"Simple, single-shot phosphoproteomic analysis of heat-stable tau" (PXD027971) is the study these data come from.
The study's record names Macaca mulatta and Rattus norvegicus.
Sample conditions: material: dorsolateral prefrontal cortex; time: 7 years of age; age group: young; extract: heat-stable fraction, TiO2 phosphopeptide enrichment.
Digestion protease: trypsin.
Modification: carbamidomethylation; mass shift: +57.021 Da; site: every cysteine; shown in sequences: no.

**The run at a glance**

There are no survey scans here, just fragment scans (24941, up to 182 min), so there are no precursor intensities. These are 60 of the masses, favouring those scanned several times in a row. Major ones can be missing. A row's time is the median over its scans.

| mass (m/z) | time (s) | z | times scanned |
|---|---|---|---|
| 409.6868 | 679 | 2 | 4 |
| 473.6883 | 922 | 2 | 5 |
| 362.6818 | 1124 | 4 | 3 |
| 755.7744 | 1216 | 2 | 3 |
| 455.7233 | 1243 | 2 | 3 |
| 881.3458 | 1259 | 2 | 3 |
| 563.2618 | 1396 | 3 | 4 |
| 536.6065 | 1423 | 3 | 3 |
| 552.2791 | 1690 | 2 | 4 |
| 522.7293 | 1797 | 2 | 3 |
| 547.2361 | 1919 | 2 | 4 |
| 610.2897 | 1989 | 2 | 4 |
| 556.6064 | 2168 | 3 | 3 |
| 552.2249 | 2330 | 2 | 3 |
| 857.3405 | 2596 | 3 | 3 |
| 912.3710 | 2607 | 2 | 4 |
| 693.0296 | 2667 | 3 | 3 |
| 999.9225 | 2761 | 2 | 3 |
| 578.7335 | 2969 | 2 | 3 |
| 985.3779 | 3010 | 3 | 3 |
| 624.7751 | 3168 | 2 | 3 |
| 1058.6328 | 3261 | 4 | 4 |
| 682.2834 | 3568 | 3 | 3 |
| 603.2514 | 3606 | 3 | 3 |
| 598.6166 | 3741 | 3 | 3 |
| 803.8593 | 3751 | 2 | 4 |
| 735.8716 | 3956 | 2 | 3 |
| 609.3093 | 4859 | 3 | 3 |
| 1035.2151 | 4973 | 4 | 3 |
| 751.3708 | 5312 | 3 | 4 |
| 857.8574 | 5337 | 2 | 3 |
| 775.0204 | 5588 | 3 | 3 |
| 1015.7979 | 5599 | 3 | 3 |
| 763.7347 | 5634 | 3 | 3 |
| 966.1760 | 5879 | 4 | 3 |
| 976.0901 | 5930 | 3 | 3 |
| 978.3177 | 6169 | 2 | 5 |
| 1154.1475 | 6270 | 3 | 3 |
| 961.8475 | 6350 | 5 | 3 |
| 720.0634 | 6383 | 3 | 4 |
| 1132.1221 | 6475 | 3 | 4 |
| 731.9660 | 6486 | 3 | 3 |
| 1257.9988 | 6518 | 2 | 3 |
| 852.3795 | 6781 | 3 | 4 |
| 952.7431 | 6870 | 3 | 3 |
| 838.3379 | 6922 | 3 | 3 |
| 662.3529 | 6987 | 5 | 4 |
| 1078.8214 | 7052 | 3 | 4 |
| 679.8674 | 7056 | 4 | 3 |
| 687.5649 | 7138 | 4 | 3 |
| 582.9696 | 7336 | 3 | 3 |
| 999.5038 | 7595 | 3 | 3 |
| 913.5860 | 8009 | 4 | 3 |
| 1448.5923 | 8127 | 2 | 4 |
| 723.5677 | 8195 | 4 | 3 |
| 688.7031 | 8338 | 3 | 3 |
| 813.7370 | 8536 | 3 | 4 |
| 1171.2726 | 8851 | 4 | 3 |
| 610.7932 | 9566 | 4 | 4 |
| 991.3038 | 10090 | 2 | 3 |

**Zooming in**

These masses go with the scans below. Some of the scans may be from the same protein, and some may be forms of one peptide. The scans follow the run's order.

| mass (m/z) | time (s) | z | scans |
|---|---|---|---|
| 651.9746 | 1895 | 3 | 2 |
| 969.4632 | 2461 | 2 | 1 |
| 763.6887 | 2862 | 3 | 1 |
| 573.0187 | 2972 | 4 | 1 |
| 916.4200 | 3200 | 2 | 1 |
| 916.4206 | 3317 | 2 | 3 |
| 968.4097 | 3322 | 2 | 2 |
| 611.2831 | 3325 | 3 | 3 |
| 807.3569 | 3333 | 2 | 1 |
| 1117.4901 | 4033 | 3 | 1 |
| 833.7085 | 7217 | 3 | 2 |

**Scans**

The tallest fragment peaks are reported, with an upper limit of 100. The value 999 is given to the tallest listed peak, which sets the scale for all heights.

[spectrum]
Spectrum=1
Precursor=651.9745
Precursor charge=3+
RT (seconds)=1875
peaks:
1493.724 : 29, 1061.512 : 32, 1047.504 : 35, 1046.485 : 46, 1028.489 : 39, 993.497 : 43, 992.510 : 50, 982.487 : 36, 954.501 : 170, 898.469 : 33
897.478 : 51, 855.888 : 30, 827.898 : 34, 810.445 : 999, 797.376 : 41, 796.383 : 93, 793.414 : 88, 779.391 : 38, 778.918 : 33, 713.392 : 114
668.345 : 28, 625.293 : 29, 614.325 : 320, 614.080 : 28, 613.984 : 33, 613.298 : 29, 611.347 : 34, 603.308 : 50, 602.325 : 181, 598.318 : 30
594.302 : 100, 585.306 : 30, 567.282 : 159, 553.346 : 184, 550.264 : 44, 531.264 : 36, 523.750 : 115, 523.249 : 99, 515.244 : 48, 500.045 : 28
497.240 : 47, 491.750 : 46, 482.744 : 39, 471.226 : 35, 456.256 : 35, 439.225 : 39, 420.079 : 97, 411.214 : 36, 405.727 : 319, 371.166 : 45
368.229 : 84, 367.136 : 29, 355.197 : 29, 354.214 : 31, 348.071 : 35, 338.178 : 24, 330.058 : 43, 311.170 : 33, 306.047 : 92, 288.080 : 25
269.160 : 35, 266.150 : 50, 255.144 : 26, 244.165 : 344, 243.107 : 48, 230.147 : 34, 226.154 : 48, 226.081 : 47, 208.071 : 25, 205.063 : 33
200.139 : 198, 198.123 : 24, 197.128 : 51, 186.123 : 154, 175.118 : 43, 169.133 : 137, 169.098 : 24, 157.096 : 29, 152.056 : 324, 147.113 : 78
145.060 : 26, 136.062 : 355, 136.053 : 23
ID: KGS(+79.97)LKN(+0.98)GSM(+15.99)GSPVNQQPK
Probability: 0.90
Source protein: Family with sequence similarity 219 member A (FAM219A, F7HCD2)
Peak assignments:
| m/z | ion |
|---|---|
| 145.060 | internal-GS |
| 147.113 | y1 |
| 169.098 | b2-NH3 |
| 169.133 | internal-PV-CO |
| 186.123 | b2 |
| 197.128 | internal-PV |
| 205.063 | internal-M(+15.99)G |
| 226.154 | y2-H2O |
| 243.107 | internal-NQ |
| 244.165 | y2 |
| 255.144 | b3-H3PO4 |
| 311.170 | internal-PVN |
| 354.214 | y3-H2O |
| 355.197 | y3-NH3 |
| 368.229 | b4-H3PO4 |
| 371.166 | internal-NQQ |
| 405.727 | y7^2+ |
| 523.750 | b11-H3PO4^2+ |
| 594.302 | b5 |
| 611.347 | b6-H3PO4 |
| 614.325 | y5 |
| 713.392 | y6 |
| 793.414 | y7-NH3 |
| 810.445 | y7 |
| 897.478 | y8 |
| 954.501 | y9 |
| 1046.485 | b11-H3PO4 |

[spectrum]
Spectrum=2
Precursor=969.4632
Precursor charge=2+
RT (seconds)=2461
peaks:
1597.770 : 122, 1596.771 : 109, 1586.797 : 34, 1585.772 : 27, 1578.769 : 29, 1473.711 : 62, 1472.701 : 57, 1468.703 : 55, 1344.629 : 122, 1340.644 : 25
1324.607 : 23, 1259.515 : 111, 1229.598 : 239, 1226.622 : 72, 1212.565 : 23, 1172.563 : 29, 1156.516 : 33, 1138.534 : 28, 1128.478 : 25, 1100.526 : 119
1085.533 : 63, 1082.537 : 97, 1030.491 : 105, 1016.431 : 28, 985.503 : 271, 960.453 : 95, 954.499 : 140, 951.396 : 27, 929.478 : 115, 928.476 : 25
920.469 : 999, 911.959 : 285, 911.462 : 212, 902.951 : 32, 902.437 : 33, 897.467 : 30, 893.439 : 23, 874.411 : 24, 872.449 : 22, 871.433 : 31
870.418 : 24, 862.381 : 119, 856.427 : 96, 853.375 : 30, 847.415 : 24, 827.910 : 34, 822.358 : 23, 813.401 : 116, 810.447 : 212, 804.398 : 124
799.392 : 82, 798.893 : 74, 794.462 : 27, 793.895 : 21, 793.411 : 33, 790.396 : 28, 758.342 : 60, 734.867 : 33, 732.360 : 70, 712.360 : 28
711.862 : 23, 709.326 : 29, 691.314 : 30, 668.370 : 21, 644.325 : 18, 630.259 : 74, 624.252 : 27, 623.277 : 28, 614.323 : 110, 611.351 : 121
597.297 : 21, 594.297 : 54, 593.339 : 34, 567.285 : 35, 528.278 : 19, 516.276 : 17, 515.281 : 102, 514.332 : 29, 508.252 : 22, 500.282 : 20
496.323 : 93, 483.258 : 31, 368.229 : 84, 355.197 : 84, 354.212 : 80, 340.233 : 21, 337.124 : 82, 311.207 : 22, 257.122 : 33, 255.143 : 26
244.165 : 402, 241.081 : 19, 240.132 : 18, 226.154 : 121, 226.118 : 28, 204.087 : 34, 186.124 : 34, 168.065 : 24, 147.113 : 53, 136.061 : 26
Against scan 1, this peptide measures about 15.99 Da lighter. Shared peaks include scan 1's b2, b5, y1, y2, y5, y7, y8 and y9.
ID: KGS(+79.97)LKN(+0.98)GSMGSPVNQQPK
Probability: 0.90
Source protein: Family with sequence similarity 219 member A (FAM219A, F7HCD2)
Peak assignments:
| m/z | ion |
|---|---|
| 147.113 | y1 |
| 186.124 | b2 |
| 226.118 | internal-QP |
| 226.154 | y2-H2O |
| 244.165 | y2 |
| 255.143 | b3-H3PO4 |
| 257.122 | internal-QQ |
| 354.212 | y3-H2O |
| 355.197 | y3-NH3 |
| 368.229 | b4-H3PO4 |
| 483.258 | y4-NH3 |
| 496.323 | b5-H3PO4 |
| 500.282 | y4 |
| 567.285 | internal-PVNQQ |
| 594.297 | b5 |
| 597.297 | y5-NH3 |
| 611.351 | b6-H3PO4 |
| 614.323 | y5 |
| 668.370 | b7-H3PO4 |
| 691.314 | b6-H2O |
| 709.326 | b6 |
| 734.867 | b15-H3PO4^2+ |
| 793.411 | y15^2+ |
| 798.893 | b16-H3PO4^2+ |
| 799.392 | b16-H3PO4^2+ isotope |
| 810.447 | y7 |
| 827.910 | y16-H3PO4^2+ |
| 847.415 | b17-H3PO4^2+ |
| 853.375 | b8 |
| 856.427 | y17-H3PO4^2+ |
| 897.467 | y8 |
| 920.469 | parent-H3PO4^2+ |
| 954.499 | y9 |
| 960.453 | parent-H2O^2+ |
| 1030.491 | b11-H3PO4 |
| 1085.533 | y10 |
| 1128.478 | b11 |
| 1172.563 | y11 |
| 1212.565 | y12-NH3 |
| 1226.622 | b13-H3PO4 |
| 1229.598 | y12 |
| 1324.607 | b13 |
| 1340.644 | b14-H3PO4 |
| 1344.629 | y13 |
| 1468.703 | b15-H3PO4 |
| 1472.701 | y14 |
| 1473.711 | y14 isotope |
| 1585.772 | y15 |
| 1596.771 | b16-H3PO4 |
| 1597.770 | b16-H3PO4 isotope |

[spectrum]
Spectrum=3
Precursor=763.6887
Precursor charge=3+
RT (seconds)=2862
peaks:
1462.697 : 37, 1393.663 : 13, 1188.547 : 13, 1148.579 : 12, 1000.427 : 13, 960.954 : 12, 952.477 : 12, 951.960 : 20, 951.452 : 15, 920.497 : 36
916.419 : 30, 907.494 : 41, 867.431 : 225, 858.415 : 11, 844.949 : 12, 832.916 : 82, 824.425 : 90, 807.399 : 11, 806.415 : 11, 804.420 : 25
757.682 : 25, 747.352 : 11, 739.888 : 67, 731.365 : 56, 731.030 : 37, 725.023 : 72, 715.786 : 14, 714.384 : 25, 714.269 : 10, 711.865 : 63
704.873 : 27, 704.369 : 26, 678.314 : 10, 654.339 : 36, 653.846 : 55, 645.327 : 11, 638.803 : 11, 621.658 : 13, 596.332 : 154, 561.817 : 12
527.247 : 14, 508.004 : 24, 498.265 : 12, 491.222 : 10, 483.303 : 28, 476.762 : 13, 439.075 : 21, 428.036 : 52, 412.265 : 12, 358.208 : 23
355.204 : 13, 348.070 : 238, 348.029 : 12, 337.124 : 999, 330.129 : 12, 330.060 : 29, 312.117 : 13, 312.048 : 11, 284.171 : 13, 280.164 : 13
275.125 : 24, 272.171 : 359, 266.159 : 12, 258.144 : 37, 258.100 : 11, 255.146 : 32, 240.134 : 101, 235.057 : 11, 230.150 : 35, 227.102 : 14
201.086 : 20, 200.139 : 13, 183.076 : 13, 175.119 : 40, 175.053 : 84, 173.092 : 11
ID: EAEKS(+79.97)GEATDGARPQALPEPR
Probability: 0.99
Source protein: Chromogranin-A (CHGA, H9FPA7)
Peak assignments:
| m/z | ion |
|---|---|
| 173.092 | a2 |
| 175.119 | y1 |
| 183.076 | b2-H2O |
| 201.086 | b2 |
| 255.146 | y2-NH3 |
| 272.171 | y2 |
| 312.117 | b3-H2O |
| 330.129 | b3 |
| 498.265 | y4 |
| 527.247 | b5-H3PO4 |
| 596.332 | y11^2+ |
| 645.327 | y12-NH3^2+ |
| 653.846 | y12^2+ |
| 704.369 | y13^2+ |
| 704.873 | y13^2+ isotope |
| 731.030 | parent-H3PO4^3+ |
| 731.365 | parent-H3PO4^3+ isotope |
| 739.888 | y14^2+ |
| 757.682 | parent-H2O^3+ |
| 832.916 | y16^2+ |
| 867.431 | y17-H3PO4^2+ |
| 907.494 | y8 |
| 916.419 | y17^2+ |
| 1000.427 | b10-H3PO4 |

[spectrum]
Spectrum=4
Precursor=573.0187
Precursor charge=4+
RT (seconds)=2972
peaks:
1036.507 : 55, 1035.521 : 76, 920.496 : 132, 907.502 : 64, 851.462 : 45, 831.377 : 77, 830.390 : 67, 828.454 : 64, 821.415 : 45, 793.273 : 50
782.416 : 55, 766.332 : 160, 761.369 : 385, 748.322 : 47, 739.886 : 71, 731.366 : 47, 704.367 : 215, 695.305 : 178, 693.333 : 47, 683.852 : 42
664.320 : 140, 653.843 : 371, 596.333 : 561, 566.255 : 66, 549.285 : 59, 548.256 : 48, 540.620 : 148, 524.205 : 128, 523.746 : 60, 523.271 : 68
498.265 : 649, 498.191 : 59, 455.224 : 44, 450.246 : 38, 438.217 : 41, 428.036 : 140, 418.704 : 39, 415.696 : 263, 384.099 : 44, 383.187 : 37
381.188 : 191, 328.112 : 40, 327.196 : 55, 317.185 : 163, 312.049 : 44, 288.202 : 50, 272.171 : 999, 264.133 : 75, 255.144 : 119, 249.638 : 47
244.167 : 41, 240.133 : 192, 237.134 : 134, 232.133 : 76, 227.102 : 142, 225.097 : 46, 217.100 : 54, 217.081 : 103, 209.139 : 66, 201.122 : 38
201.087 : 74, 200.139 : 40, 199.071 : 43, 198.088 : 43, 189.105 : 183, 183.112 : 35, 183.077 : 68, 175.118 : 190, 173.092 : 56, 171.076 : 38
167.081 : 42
The same neutral mass as scan 3, in a different charge state, but 2 min later. The peaks in common include scan 3's y1, y2, y4, y8, y11^2+, y12^2+, y13^2+ and y14^2+.
ID: EAEKS(+79.97)GEATDGARPQALPEPR
Probability: 0.90
Source protein: Chromogranin-A (CHGA, H9FPA7)
Peak assignments:
| m/z | ion |
|---|---|
| 173.092 | a2 |
| 175.118 | y1 |
| 183.077 | b2-H2O |
| 199.071 | internal-TD-H2O |
| 201.087 | b2 |
| 217.081 | internal-TD |
| 227.102 | internal-PE |
| 249.638 | y4^2+ |
| 255.144 | y2-NH3 |
| 272.171 | y2 |
| 498.265 | y4 |
| 596.333 | y11^2+ |
| 653.843 | y12^2+ |
| 704.367 | y13^2+ |
| 731.366 | y14-NH3^2+ |
| 739.886 | y14^2+ |
| 793.273 | b7-H2O |
| 907.502 | y8 |

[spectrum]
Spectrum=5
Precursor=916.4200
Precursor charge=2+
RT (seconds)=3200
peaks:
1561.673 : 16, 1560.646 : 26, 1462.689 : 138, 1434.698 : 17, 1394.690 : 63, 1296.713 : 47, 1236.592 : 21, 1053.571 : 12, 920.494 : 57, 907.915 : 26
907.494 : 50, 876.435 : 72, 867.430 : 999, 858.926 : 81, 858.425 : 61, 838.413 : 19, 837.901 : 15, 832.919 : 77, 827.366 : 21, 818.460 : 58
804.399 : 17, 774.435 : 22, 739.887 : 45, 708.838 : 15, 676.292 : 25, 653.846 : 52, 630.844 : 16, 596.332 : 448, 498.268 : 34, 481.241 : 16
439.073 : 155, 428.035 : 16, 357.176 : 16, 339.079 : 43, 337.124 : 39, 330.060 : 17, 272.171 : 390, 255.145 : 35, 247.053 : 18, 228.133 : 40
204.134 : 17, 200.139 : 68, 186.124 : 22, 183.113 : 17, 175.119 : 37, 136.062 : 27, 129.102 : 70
Relative to scan 3, the neutral mass is about 457.22 Da lighter. The peaks in common include scan 3's y1, y2, y4, y8, y11^2+, y12^2+, y14^2+ and y16^2+.
ID: S(+79.97)GEATDGARPQALPEPR
Probability: 0.99
Source protein: Chromogranin-A (CHGA, H9FPA7)
Peak assignments:
| m/z | ion |
|---|---|
| 175.119 | y1 |
| 255.145 | y2-NH3 |
| 272.171 | y2 |
| 481.241 | y4-NH3 |
| 498.268 | y4 |
| 596.332 | y11^2+ |
| 653.846 | y12^2+ |
| 739.887 | y14^2+ |
| 827.366 | b9-H3PO4 |
| 832.919 | y16^2+ |
| 867.430 | parent-H3PO4^2+ |
| 907.494 | y8 |
| 1236.592 | b13-H3PO4 |
| 1462.689 | b15-H3PO4 |

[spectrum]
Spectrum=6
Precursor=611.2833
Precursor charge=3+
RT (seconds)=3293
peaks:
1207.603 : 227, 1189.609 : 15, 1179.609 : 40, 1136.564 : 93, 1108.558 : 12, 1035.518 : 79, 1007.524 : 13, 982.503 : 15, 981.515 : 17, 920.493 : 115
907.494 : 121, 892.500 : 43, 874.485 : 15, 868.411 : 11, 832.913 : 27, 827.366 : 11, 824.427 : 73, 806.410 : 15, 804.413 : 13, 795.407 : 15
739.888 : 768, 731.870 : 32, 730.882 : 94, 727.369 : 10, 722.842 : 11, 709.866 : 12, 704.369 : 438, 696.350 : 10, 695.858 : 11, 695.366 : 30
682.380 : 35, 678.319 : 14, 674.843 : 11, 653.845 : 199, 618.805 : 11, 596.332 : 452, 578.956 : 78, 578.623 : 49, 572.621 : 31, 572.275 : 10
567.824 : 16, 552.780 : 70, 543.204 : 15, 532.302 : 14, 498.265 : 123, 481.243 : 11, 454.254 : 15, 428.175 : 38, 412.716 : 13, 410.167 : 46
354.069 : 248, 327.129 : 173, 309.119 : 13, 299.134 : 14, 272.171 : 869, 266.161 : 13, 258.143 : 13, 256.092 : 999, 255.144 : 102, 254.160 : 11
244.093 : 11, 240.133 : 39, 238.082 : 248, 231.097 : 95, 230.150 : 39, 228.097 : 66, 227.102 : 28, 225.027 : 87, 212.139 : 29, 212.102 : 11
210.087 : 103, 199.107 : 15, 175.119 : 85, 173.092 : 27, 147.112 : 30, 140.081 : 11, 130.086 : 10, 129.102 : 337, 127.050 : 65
Same neutral mass as scan 5, in a different charge state, but 2 min later. The peaks in common include scan 5's y1, y2, y4, y8, y11^2+, y12^2+, y14^2+ and y16^2+.
ID: S(+79.97)GEATDGARPQALPEPR
Probability: 0.99
Source protein: Chromogranin-A (CHGA, H9FPA7)
Peak assignments:
| m/z | ion |
|---|---|
| 127.050 | b2-H3PO4 |
| 173.092 | internal-AT |
| 175.119 | y1 |
| 199.107 | internal-PE-CO |
| 225.027 | b2 |
| 227.102 | internal-PE |
| 244.093 | internal-DGA |
| 254.160 | y2-H2O |
| 255.144 | y2-NH3 |
| 256.092 | b3-H3PO4 |
| 272.171 | y2 |
| 327.129 | b4-H3PO4 |
| 354.069 | b3 |
| 428.175 | b5-H3PO4 |
| 454.254 | y8^2+ |
| 481.243 | y4-NH3 |
| 498.265 | y4 |
| 532.302 | y9^2+ |
| 543.204 | b6-H3PO4 |
| 567.824 | y10^2+ |
| 578.623 | parent-H3PO4^3+ |
| 578.956 | parent-H3PO4^3+ isotope |
| 596.332 | y11^2+ |
| 618.805 | b13-H3PO4^2+ |
| 653.845 | y12^2+ |
| 682.380 | y6 |
| 695.366 | y13-H2O^2+ |
| 695.858 | y13-NH3^2+ |
| 704.369 | y13^2+ |
| 730.882 | y14-H2O^2+ |
| 739.888 | y14^2+ |
| 795.407 | y15-H2O^2+ |
| 804.413 | y15^2+ |
| 827.366 | b9-H3PO4 |
| 832.913 | y16^2+ |
| 907.494 | y8 |

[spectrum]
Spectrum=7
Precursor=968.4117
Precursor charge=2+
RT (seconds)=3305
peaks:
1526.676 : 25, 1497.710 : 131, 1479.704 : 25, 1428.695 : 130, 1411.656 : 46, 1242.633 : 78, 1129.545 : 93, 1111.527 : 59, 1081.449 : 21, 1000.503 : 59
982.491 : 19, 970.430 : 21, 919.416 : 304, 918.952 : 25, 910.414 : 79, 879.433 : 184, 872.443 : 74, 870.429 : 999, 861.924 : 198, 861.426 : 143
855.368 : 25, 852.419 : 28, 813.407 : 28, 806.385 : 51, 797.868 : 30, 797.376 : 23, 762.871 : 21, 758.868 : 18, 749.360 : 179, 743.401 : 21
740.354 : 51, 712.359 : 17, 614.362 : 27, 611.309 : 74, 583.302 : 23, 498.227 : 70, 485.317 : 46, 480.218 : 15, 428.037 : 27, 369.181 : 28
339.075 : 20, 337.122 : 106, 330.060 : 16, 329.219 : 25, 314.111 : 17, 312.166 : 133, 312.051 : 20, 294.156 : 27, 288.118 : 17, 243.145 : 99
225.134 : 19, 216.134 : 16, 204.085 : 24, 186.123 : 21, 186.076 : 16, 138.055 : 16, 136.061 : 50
ID: GGKS(+79.97)GELEQEEERLS(+79.97)K
Probability: 0.99
Source protein: Chromogranin-A (CHGA, H9FPA7)
Peak assignments:
| m/z | ion |
|---|---|
| 216.134 | y2-H3PO4 |
| 225.134 | b3-H2O |
| 243.145 | b3 |
| 312.166 | b4-H3PO4 |
| 314.111 | y2 |
| 329.219 | y3-H3PO4 |
| 369.181 | b5-H3PO4 |
| 485.317 | y4-H3PO4 |
| 498.227 | b6-H3PO4 |
| 583.302 | y4 |
| 611.309 | b7-H3PO4 |
| 614.362 | y5-H3PO4 |
| 740.354 | b8-H3PO4 |
| 743.401 | y6-H3PO4 |
| 762.871 | b14-H3PO4^2+ |
| 872.443 | y7-H3PO4 |
| 919.416 | parent-H3PO4^2+ |
| 970.430 | y7 |
| 1000.503 | y8-H3PO4 |
| 1081.449 | y8-NH3 |
| 1129.545 | y9-H3PO4 |
| 1242.633 | y10-H3PO4 |
| 1411.656 | b13-H3PO4 |
| 1428.695 | y12-H3PO4 |
| 1526.676 | y12 |

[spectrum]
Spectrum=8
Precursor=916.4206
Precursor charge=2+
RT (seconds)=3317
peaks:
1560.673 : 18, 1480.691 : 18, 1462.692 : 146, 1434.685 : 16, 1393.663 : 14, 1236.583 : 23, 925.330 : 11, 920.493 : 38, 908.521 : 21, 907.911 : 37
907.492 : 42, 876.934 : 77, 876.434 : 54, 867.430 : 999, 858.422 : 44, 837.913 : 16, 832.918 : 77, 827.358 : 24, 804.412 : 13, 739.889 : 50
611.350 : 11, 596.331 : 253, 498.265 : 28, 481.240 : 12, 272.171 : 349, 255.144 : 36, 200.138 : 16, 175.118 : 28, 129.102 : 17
The same precursor as scan 5, but 2 min later. The peaks in common include scan 5's y1, y2, y4, y8, y11^2+, y14^2+ and y16^2+.
ID: S(+79.97)GEATDGARPQALPEPR
Probability: 0.99
Source protein: Chromogranin-A (CHGA, H9FPA7)
Peak assignments:
| m/z | ion |
|---|---|
| 175.118 | y1 |
| 255.144 | y2-NH3 |
| 272.171 | y2 |
| 481.240 | y4-NH3 |
| 498.265 | y4 |
| 596.331 | y11^2+ |
| 611.350 | y5 |
| 739.889 | y14^2+ |
| 804.412 | y15^2+ |
| 827.358 | b9-H3PO4 |
| 832.918 | y16^2+ |
| 867.430 | parent-H3PO4^2+ |
| 907.492 | y8 |
| 907.911 | parent-NH3^2+ |
| 925.330 | b9 |
| 1236.583 | b13-H3PO4 |
| 1462.692 | b15-H3PO4 |
| 1560.673 | b15 |

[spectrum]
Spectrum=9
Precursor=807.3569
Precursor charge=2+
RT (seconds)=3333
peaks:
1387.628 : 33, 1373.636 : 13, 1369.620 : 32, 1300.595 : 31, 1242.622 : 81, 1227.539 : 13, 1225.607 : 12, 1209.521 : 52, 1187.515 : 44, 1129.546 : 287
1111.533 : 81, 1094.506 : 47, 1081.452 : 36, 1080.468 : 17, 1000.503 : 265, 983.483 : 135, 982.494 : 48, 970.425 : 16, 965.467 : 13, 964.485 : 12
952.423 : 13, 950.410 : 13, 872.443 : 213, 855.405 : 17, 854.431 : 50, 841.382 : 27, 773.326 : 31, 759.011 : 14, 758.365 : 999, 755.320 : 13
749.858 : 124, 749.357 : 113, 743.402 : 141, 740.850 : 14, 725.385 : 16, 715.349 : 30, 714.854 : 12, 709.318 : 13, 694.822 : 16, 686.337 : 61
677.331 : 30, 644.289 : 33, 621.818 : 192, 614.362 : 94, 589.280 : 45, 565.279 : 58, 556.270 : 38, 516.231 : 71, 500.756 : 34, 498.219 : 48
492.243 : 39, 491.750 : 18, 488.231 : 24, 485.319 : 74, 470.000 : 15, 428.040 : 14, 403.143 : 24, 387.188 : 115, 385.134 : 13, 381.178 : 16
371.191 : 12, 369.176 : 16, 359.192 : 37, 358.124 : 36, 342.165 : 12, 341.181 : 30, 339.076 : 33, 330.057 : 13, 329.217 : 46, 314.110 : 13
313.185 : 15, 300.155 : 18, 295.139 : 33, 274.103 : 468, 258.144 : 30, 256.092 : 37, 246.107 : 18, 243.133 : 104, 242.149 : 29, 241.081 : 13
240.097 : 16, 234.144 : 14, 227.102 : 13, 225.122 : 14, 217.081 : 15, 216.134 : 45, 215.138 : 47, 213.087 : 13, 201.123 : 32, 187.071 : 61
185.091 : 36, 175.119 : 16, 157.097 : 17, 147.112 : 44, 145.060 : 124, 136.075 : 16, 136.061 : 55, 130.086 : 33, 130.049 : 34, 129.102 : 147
ID: SGELEQEEERLS(+79.97)K
Probability: 0.99
Source protein: Chromogranin-A (CHGA, H9FPA7)
Peak assignments:
| m/z | ion |
|---|---|
| 129.102 | y1-H2O |
| 130.086 | y1-NH3 |
| 145.060 | b2 |
| 147.112 | y1 |
| 187.071 | internal-GE |
| 215.138 | internal-EL-CO |
| 216.134 | y2-H3PO4 |
| 225.122 | internal-EL-H2O |
| 243.133 | internal-EL |
| 246.107 | a3 |
| 256.092 | b3-H2O |
| 274.103 | b3 |
| 300.155 | internal-GEL |
| 314.110 | y2 |
| 329.217 | y3-H3PO4 |
| 359.192 | a4 |
| 369.176 | b4-H2O |
| 371.191 | internal-LEQ |
| 387.188 | b4 |
| 485.319 | y4-H3PO4 |
| 488.231 | a5 |
| 498.219 | b5-H2O |
| 500.756 | y8-H3PO4^2+ |
| 516.231 | b5 |
| 565.279 | y4-H2O |
| 614.362 | y5-H3PO4 |
| 621.818 | y10-H3PO4^2+ |
| 644.289 | b6 |
| 686.337 | y11-H3PO4^2+ |
| 714.854 | y12-H3PO4^2+ |
| 743.402 | y6-H3PO4 |
| 755.320 | b7-H2O |
| 758.365 | parent-H3PO4^2+ |
| 773.326 | b7 |
| 841.382 | y6 |
| 872.443 | y7-H3PO4 |
| 952.423 | y7-H2O |
| 970.425 | y7 |
| 1000.503 | y8-H3PO4 |
| 1080.468 | y8-H2O |
| 1081.452 | y8-NH3 |
| 1129.546 | y9-H3PO4 |
| 1187.515 | b10 |
| 1209.521 | y9-H2O |
| 1227.539 | y9 |
| 1242.622 | y10-H3PO4 |
| 1300.595 | b11 |
| 1369.620 | b12-H3PO4 |

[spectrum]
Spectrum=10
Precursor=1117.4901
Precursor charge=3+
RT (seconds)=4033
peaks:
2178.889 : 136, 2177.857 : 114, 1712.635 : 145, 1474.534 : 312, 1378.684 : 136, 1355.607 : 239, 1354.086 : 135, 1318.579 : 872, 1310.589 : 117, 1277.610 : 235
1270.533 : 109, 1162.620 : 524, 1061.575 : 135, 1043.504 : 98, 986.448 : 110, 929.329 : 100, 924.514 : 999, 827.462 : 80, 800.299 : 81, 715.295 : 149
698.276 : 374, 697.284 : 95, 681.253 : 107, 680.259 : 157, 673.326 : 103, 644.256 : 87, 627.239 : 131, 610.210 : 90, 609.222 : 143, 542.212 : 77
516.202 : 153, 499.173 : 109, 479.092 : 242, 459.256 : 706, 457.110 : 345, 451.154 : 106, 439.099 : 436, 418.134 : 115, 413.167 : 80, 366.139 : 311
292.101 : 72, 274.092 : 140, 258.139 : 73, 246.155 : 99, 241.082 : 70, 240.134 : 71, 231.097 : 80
ID: TEGNNQAPGEEEEEEEEATN(+0.98)THPPASLPSQK
Probability: 0.85
Other candidates: anything else, 0.15
Source protein: Chromogranin-A (CHGA, H9FPA7)
Peak assignments:
| m/z | ion |
|---|---|
| 231.097 | b2 |
| 413.167 | internal-PGEE |
| 459.256 | y4 |
| 499.173 | b5-NH3 |
| 516.202 | b5 |
| 542.212 | internal-PGEEE |
| 627.239 | b6-NH3 |
| 644.256 | b6 |
| 697.284 | b7-H2O |
| 698.276 | b7-NH3 |
| 715.295 | b7 |
| 827.462 | y8 |
| 924.514 | y9 |
| 1061.575 | y10 |
| 1162.620 | y11 |
| 1318.579 | y24^2+ |
| 1354.086 | y25^2+ |
| 1378.684 | y13 |

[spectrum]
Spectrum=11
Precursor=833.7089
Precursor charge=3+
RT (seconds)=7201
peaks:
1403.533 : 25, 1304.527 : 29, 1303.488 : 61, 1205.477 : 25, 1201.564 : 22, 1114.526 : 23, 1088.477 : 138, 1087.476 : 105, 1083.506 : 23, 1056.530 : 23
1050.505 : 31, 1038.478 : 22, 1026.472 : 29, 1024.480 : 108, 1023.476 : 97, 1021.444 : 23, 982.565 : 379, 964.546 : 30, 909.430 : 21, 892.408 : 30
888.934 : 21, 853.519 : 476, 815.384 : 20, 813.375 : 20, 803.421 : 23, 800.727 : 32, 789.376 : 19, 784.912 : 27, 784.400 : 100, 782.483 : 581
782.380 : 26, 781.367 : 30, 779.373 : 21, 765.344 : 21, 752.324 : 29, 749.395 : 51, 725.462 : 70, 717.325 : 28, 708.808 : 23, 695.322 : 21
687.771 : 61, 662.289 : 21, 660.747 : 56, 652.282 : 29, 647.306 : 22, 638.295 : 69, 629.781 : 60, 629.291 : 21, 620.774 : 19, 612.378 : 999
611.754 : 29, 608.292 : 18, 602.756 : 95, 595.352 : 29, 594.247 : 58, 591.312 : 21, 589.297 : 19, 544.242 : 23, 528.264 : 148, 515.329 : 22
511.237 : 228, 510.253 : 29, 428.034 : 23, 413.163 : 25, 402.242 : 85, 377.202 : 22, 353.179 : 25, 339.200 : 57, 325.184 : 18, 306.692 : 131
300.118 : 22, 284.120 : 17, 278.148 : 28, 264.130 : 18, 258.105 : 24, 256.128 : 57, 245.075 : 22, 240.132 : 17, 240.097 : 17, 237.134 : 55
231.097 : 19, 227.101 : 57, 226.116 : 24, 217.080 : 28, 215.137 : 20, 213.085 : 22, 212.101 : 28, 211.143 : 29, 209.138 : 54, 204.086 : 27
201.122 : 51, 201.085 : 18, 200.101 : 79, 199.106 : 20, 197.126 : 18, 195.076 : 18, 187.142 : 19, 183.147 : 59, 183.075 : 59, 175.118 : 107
ID: QGWRPSS(+79.97)QEDS(+79.97)VEAGLPLQVR
Probability: 0.80
Other candidates: QGWRPS(+79.97)SQEDS(+79.97)VEAGLPLQVR, 0.20
The site of the modification is ambiguous.
Source protein: Chromogranin-A (CHGA, H9FPA7)
Peak assignments for the leading candidate:
| m/z | ion |
|---|---|
| 175.118 | y1 |
| 183.075 | internal-EA-H2O |
| 183.147 | internal-LP-CO |
| 201.085 | internal-EA |
| 211.143 | internal-LP |
| 217.080 | internal-ED-CO |
| 240.097 | internal-QE-H2O |
| 245.075 | internal-ED |
| 258.105 | internal-QE |
| 306.692 | y5^2+ |
| 339.200 | internal-PLQ |
| 402.242 | y3 |
| 510.253 | b4-H2O |
| 511.237 | b4-NH3 |
| 515.329 | y4 |
| 528.264 | b4 |
| 595.352 | y5-NH3 |
| 608.292 | b5-NH3 |
| 612.378 | y5 |
| 660.747 | b11-H3PO4^2+ |
| 695.322 | b6-NH3 |
| 725.462 | y6 |
| 781.367 | b7-H3PO4 |
| 782.483 | y7 |
| 853.519 | y8 |
| 909.430 | b8-H3PO4 |
| 964.546 | y9-H2O |
| 982.565 | y9 |

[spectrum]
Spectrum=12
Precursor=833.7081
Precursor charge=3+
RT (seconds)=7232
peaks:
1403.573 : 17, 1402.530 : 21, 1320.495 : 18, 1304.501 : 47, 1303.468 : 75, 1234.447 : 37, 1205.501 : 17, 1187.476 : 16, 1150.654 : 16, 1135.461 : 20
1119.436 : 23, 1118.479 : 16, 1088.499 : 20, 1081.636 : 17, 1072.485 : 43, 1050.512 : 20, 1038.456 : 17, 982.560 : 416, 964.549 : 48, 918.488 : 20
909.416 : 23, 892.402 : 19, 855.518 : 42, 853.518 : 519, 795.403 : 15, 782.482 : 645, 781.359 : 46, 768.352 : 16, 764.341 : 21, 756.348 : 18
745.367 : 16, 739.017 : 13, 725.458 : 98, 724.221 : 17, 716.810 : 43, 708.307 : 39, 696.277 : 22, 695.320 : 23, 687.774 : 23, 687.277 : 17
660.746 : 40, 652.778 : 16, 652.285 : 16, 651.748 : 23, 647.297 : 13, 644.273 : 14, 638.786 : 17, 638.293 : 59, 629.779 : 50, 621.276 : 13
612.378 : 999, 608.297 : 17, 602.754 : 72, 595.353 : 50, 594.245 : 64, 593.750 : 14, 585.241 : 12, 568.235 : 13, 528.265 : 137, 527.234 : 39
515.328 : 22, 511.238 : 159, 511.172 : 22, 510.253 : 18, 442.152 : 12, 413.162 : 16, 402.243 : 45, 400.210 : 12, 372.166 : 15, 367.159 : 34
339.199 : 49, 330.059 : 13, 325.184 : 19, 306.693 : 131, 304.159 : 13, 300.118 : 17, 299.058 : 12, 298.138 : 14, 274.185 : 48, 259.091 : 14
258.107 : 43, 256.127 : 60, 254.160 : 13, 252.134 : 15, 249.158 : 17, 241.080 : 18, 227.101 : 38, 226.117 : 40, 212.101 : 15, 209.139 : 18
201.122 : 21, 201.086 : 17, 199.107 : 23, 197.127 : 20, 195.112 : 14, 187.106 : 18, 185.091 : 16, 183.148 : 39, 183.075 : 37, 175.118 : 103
ID: QGWRPSS(+79.97)QEDS(+79.97)VEAGLPLQVR
Probability: 0.80
Other candidates: QGWRPS(+79.97)SQEDS(+79.97)VEAGLPLQVR, 0.20
The site of the modification is ambiguous.
Source protein: Chromogranin-A (CHGA, H9FPA7)
Peak assignments for the leading candidate:
| m/z | ion |
|---|---|
| 175.118 | y1 |
| 183.075 | internal-EA-H2O |
| 185.091 | internal-PS |
| 201.086 | internal-EA |
| 254.160 | internal-RP |
| 258.107 | internal-QE |
| 274.185 | y2 |
| 304.159 | b5-H2O^2+ |
| 306.693 | y5^2+ |
| 339.199 | internal-PLQ |
| 372.166 | b3 |
| 402.243 | y3 |
| 510.253 | b4-H2O |
| 511.238 | b4-NH3 |
| 515.328 | y4 |
| 528.265 | b4 |
| 595.353 | y5-NH3 |
| 612.378 | y5 |
| 660.746 | b11-H3PO4^2+ |
| 695.320 | b6-NH3 |
| 725.458 | y6 |
| 782.482 | y7 |
| 853.518 | y8 |
| 964.549 | y9-H2O |
| 982.560 | y9 |
| 1081.636 | y10 |
| 1150.654 | y11-H3PO4 |
| 1234.447 | b10-NH3 |
| 1320.495 | b11-H3PO4 |

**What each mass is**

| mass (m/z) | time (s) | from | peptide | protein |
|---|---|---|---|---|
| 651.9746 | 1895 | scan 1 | KGS(+79.97)LKN(+0.98)GSM(+15.99)GSPVNQQPK | FAM219A |
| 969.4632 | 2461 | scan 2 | KGS(+79.97)LKN(+0.98)GSMGSPVNQQPK | FAM219A |
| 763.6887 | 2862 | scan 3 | EAEKS(+79.97)GEATDGARPQALPEPR | CHGA |
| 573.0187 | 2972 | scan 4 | EAEKS(+79.97)GEATDGARPQALPEPR | CHGA |
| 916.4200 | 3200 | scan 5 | S(+79.97)GEATDGARPQALPEPR | CHGA |
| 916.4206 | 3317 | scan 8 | S(+79.97)GEATDGARPQALPEPR | CHGA |
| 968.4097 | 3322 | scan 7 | GGKS(+79.97)GELEQEEERLS(+79.97)K | CHGA |
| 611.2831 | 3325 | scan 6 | S(+79.97)GEATDGARPQALPEPR | CHGA |
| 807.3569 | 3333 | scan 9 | SGELEQEEERLS(+79.97)K | CHGA |
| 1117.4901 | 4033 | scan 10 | TEGNNQAPGEEEEEEEEATN(+0.98)THPPASLPSQK | CHGA |
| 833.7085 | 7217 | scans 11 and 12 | QGWRPSS(+79.97)QEDS(+79.97)VEAGLPLQVR (site uncertain) | CHGA |

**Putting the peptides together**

- Scans 3, 4, 5, 6, 7, 8, 9, 10, 11 and 12: 6 peptides of Chromogranin-A (CHGA, H9FPA7). These scans cover residues 138-158, 163-193, 320-335 and 393-413 of its 458 residues.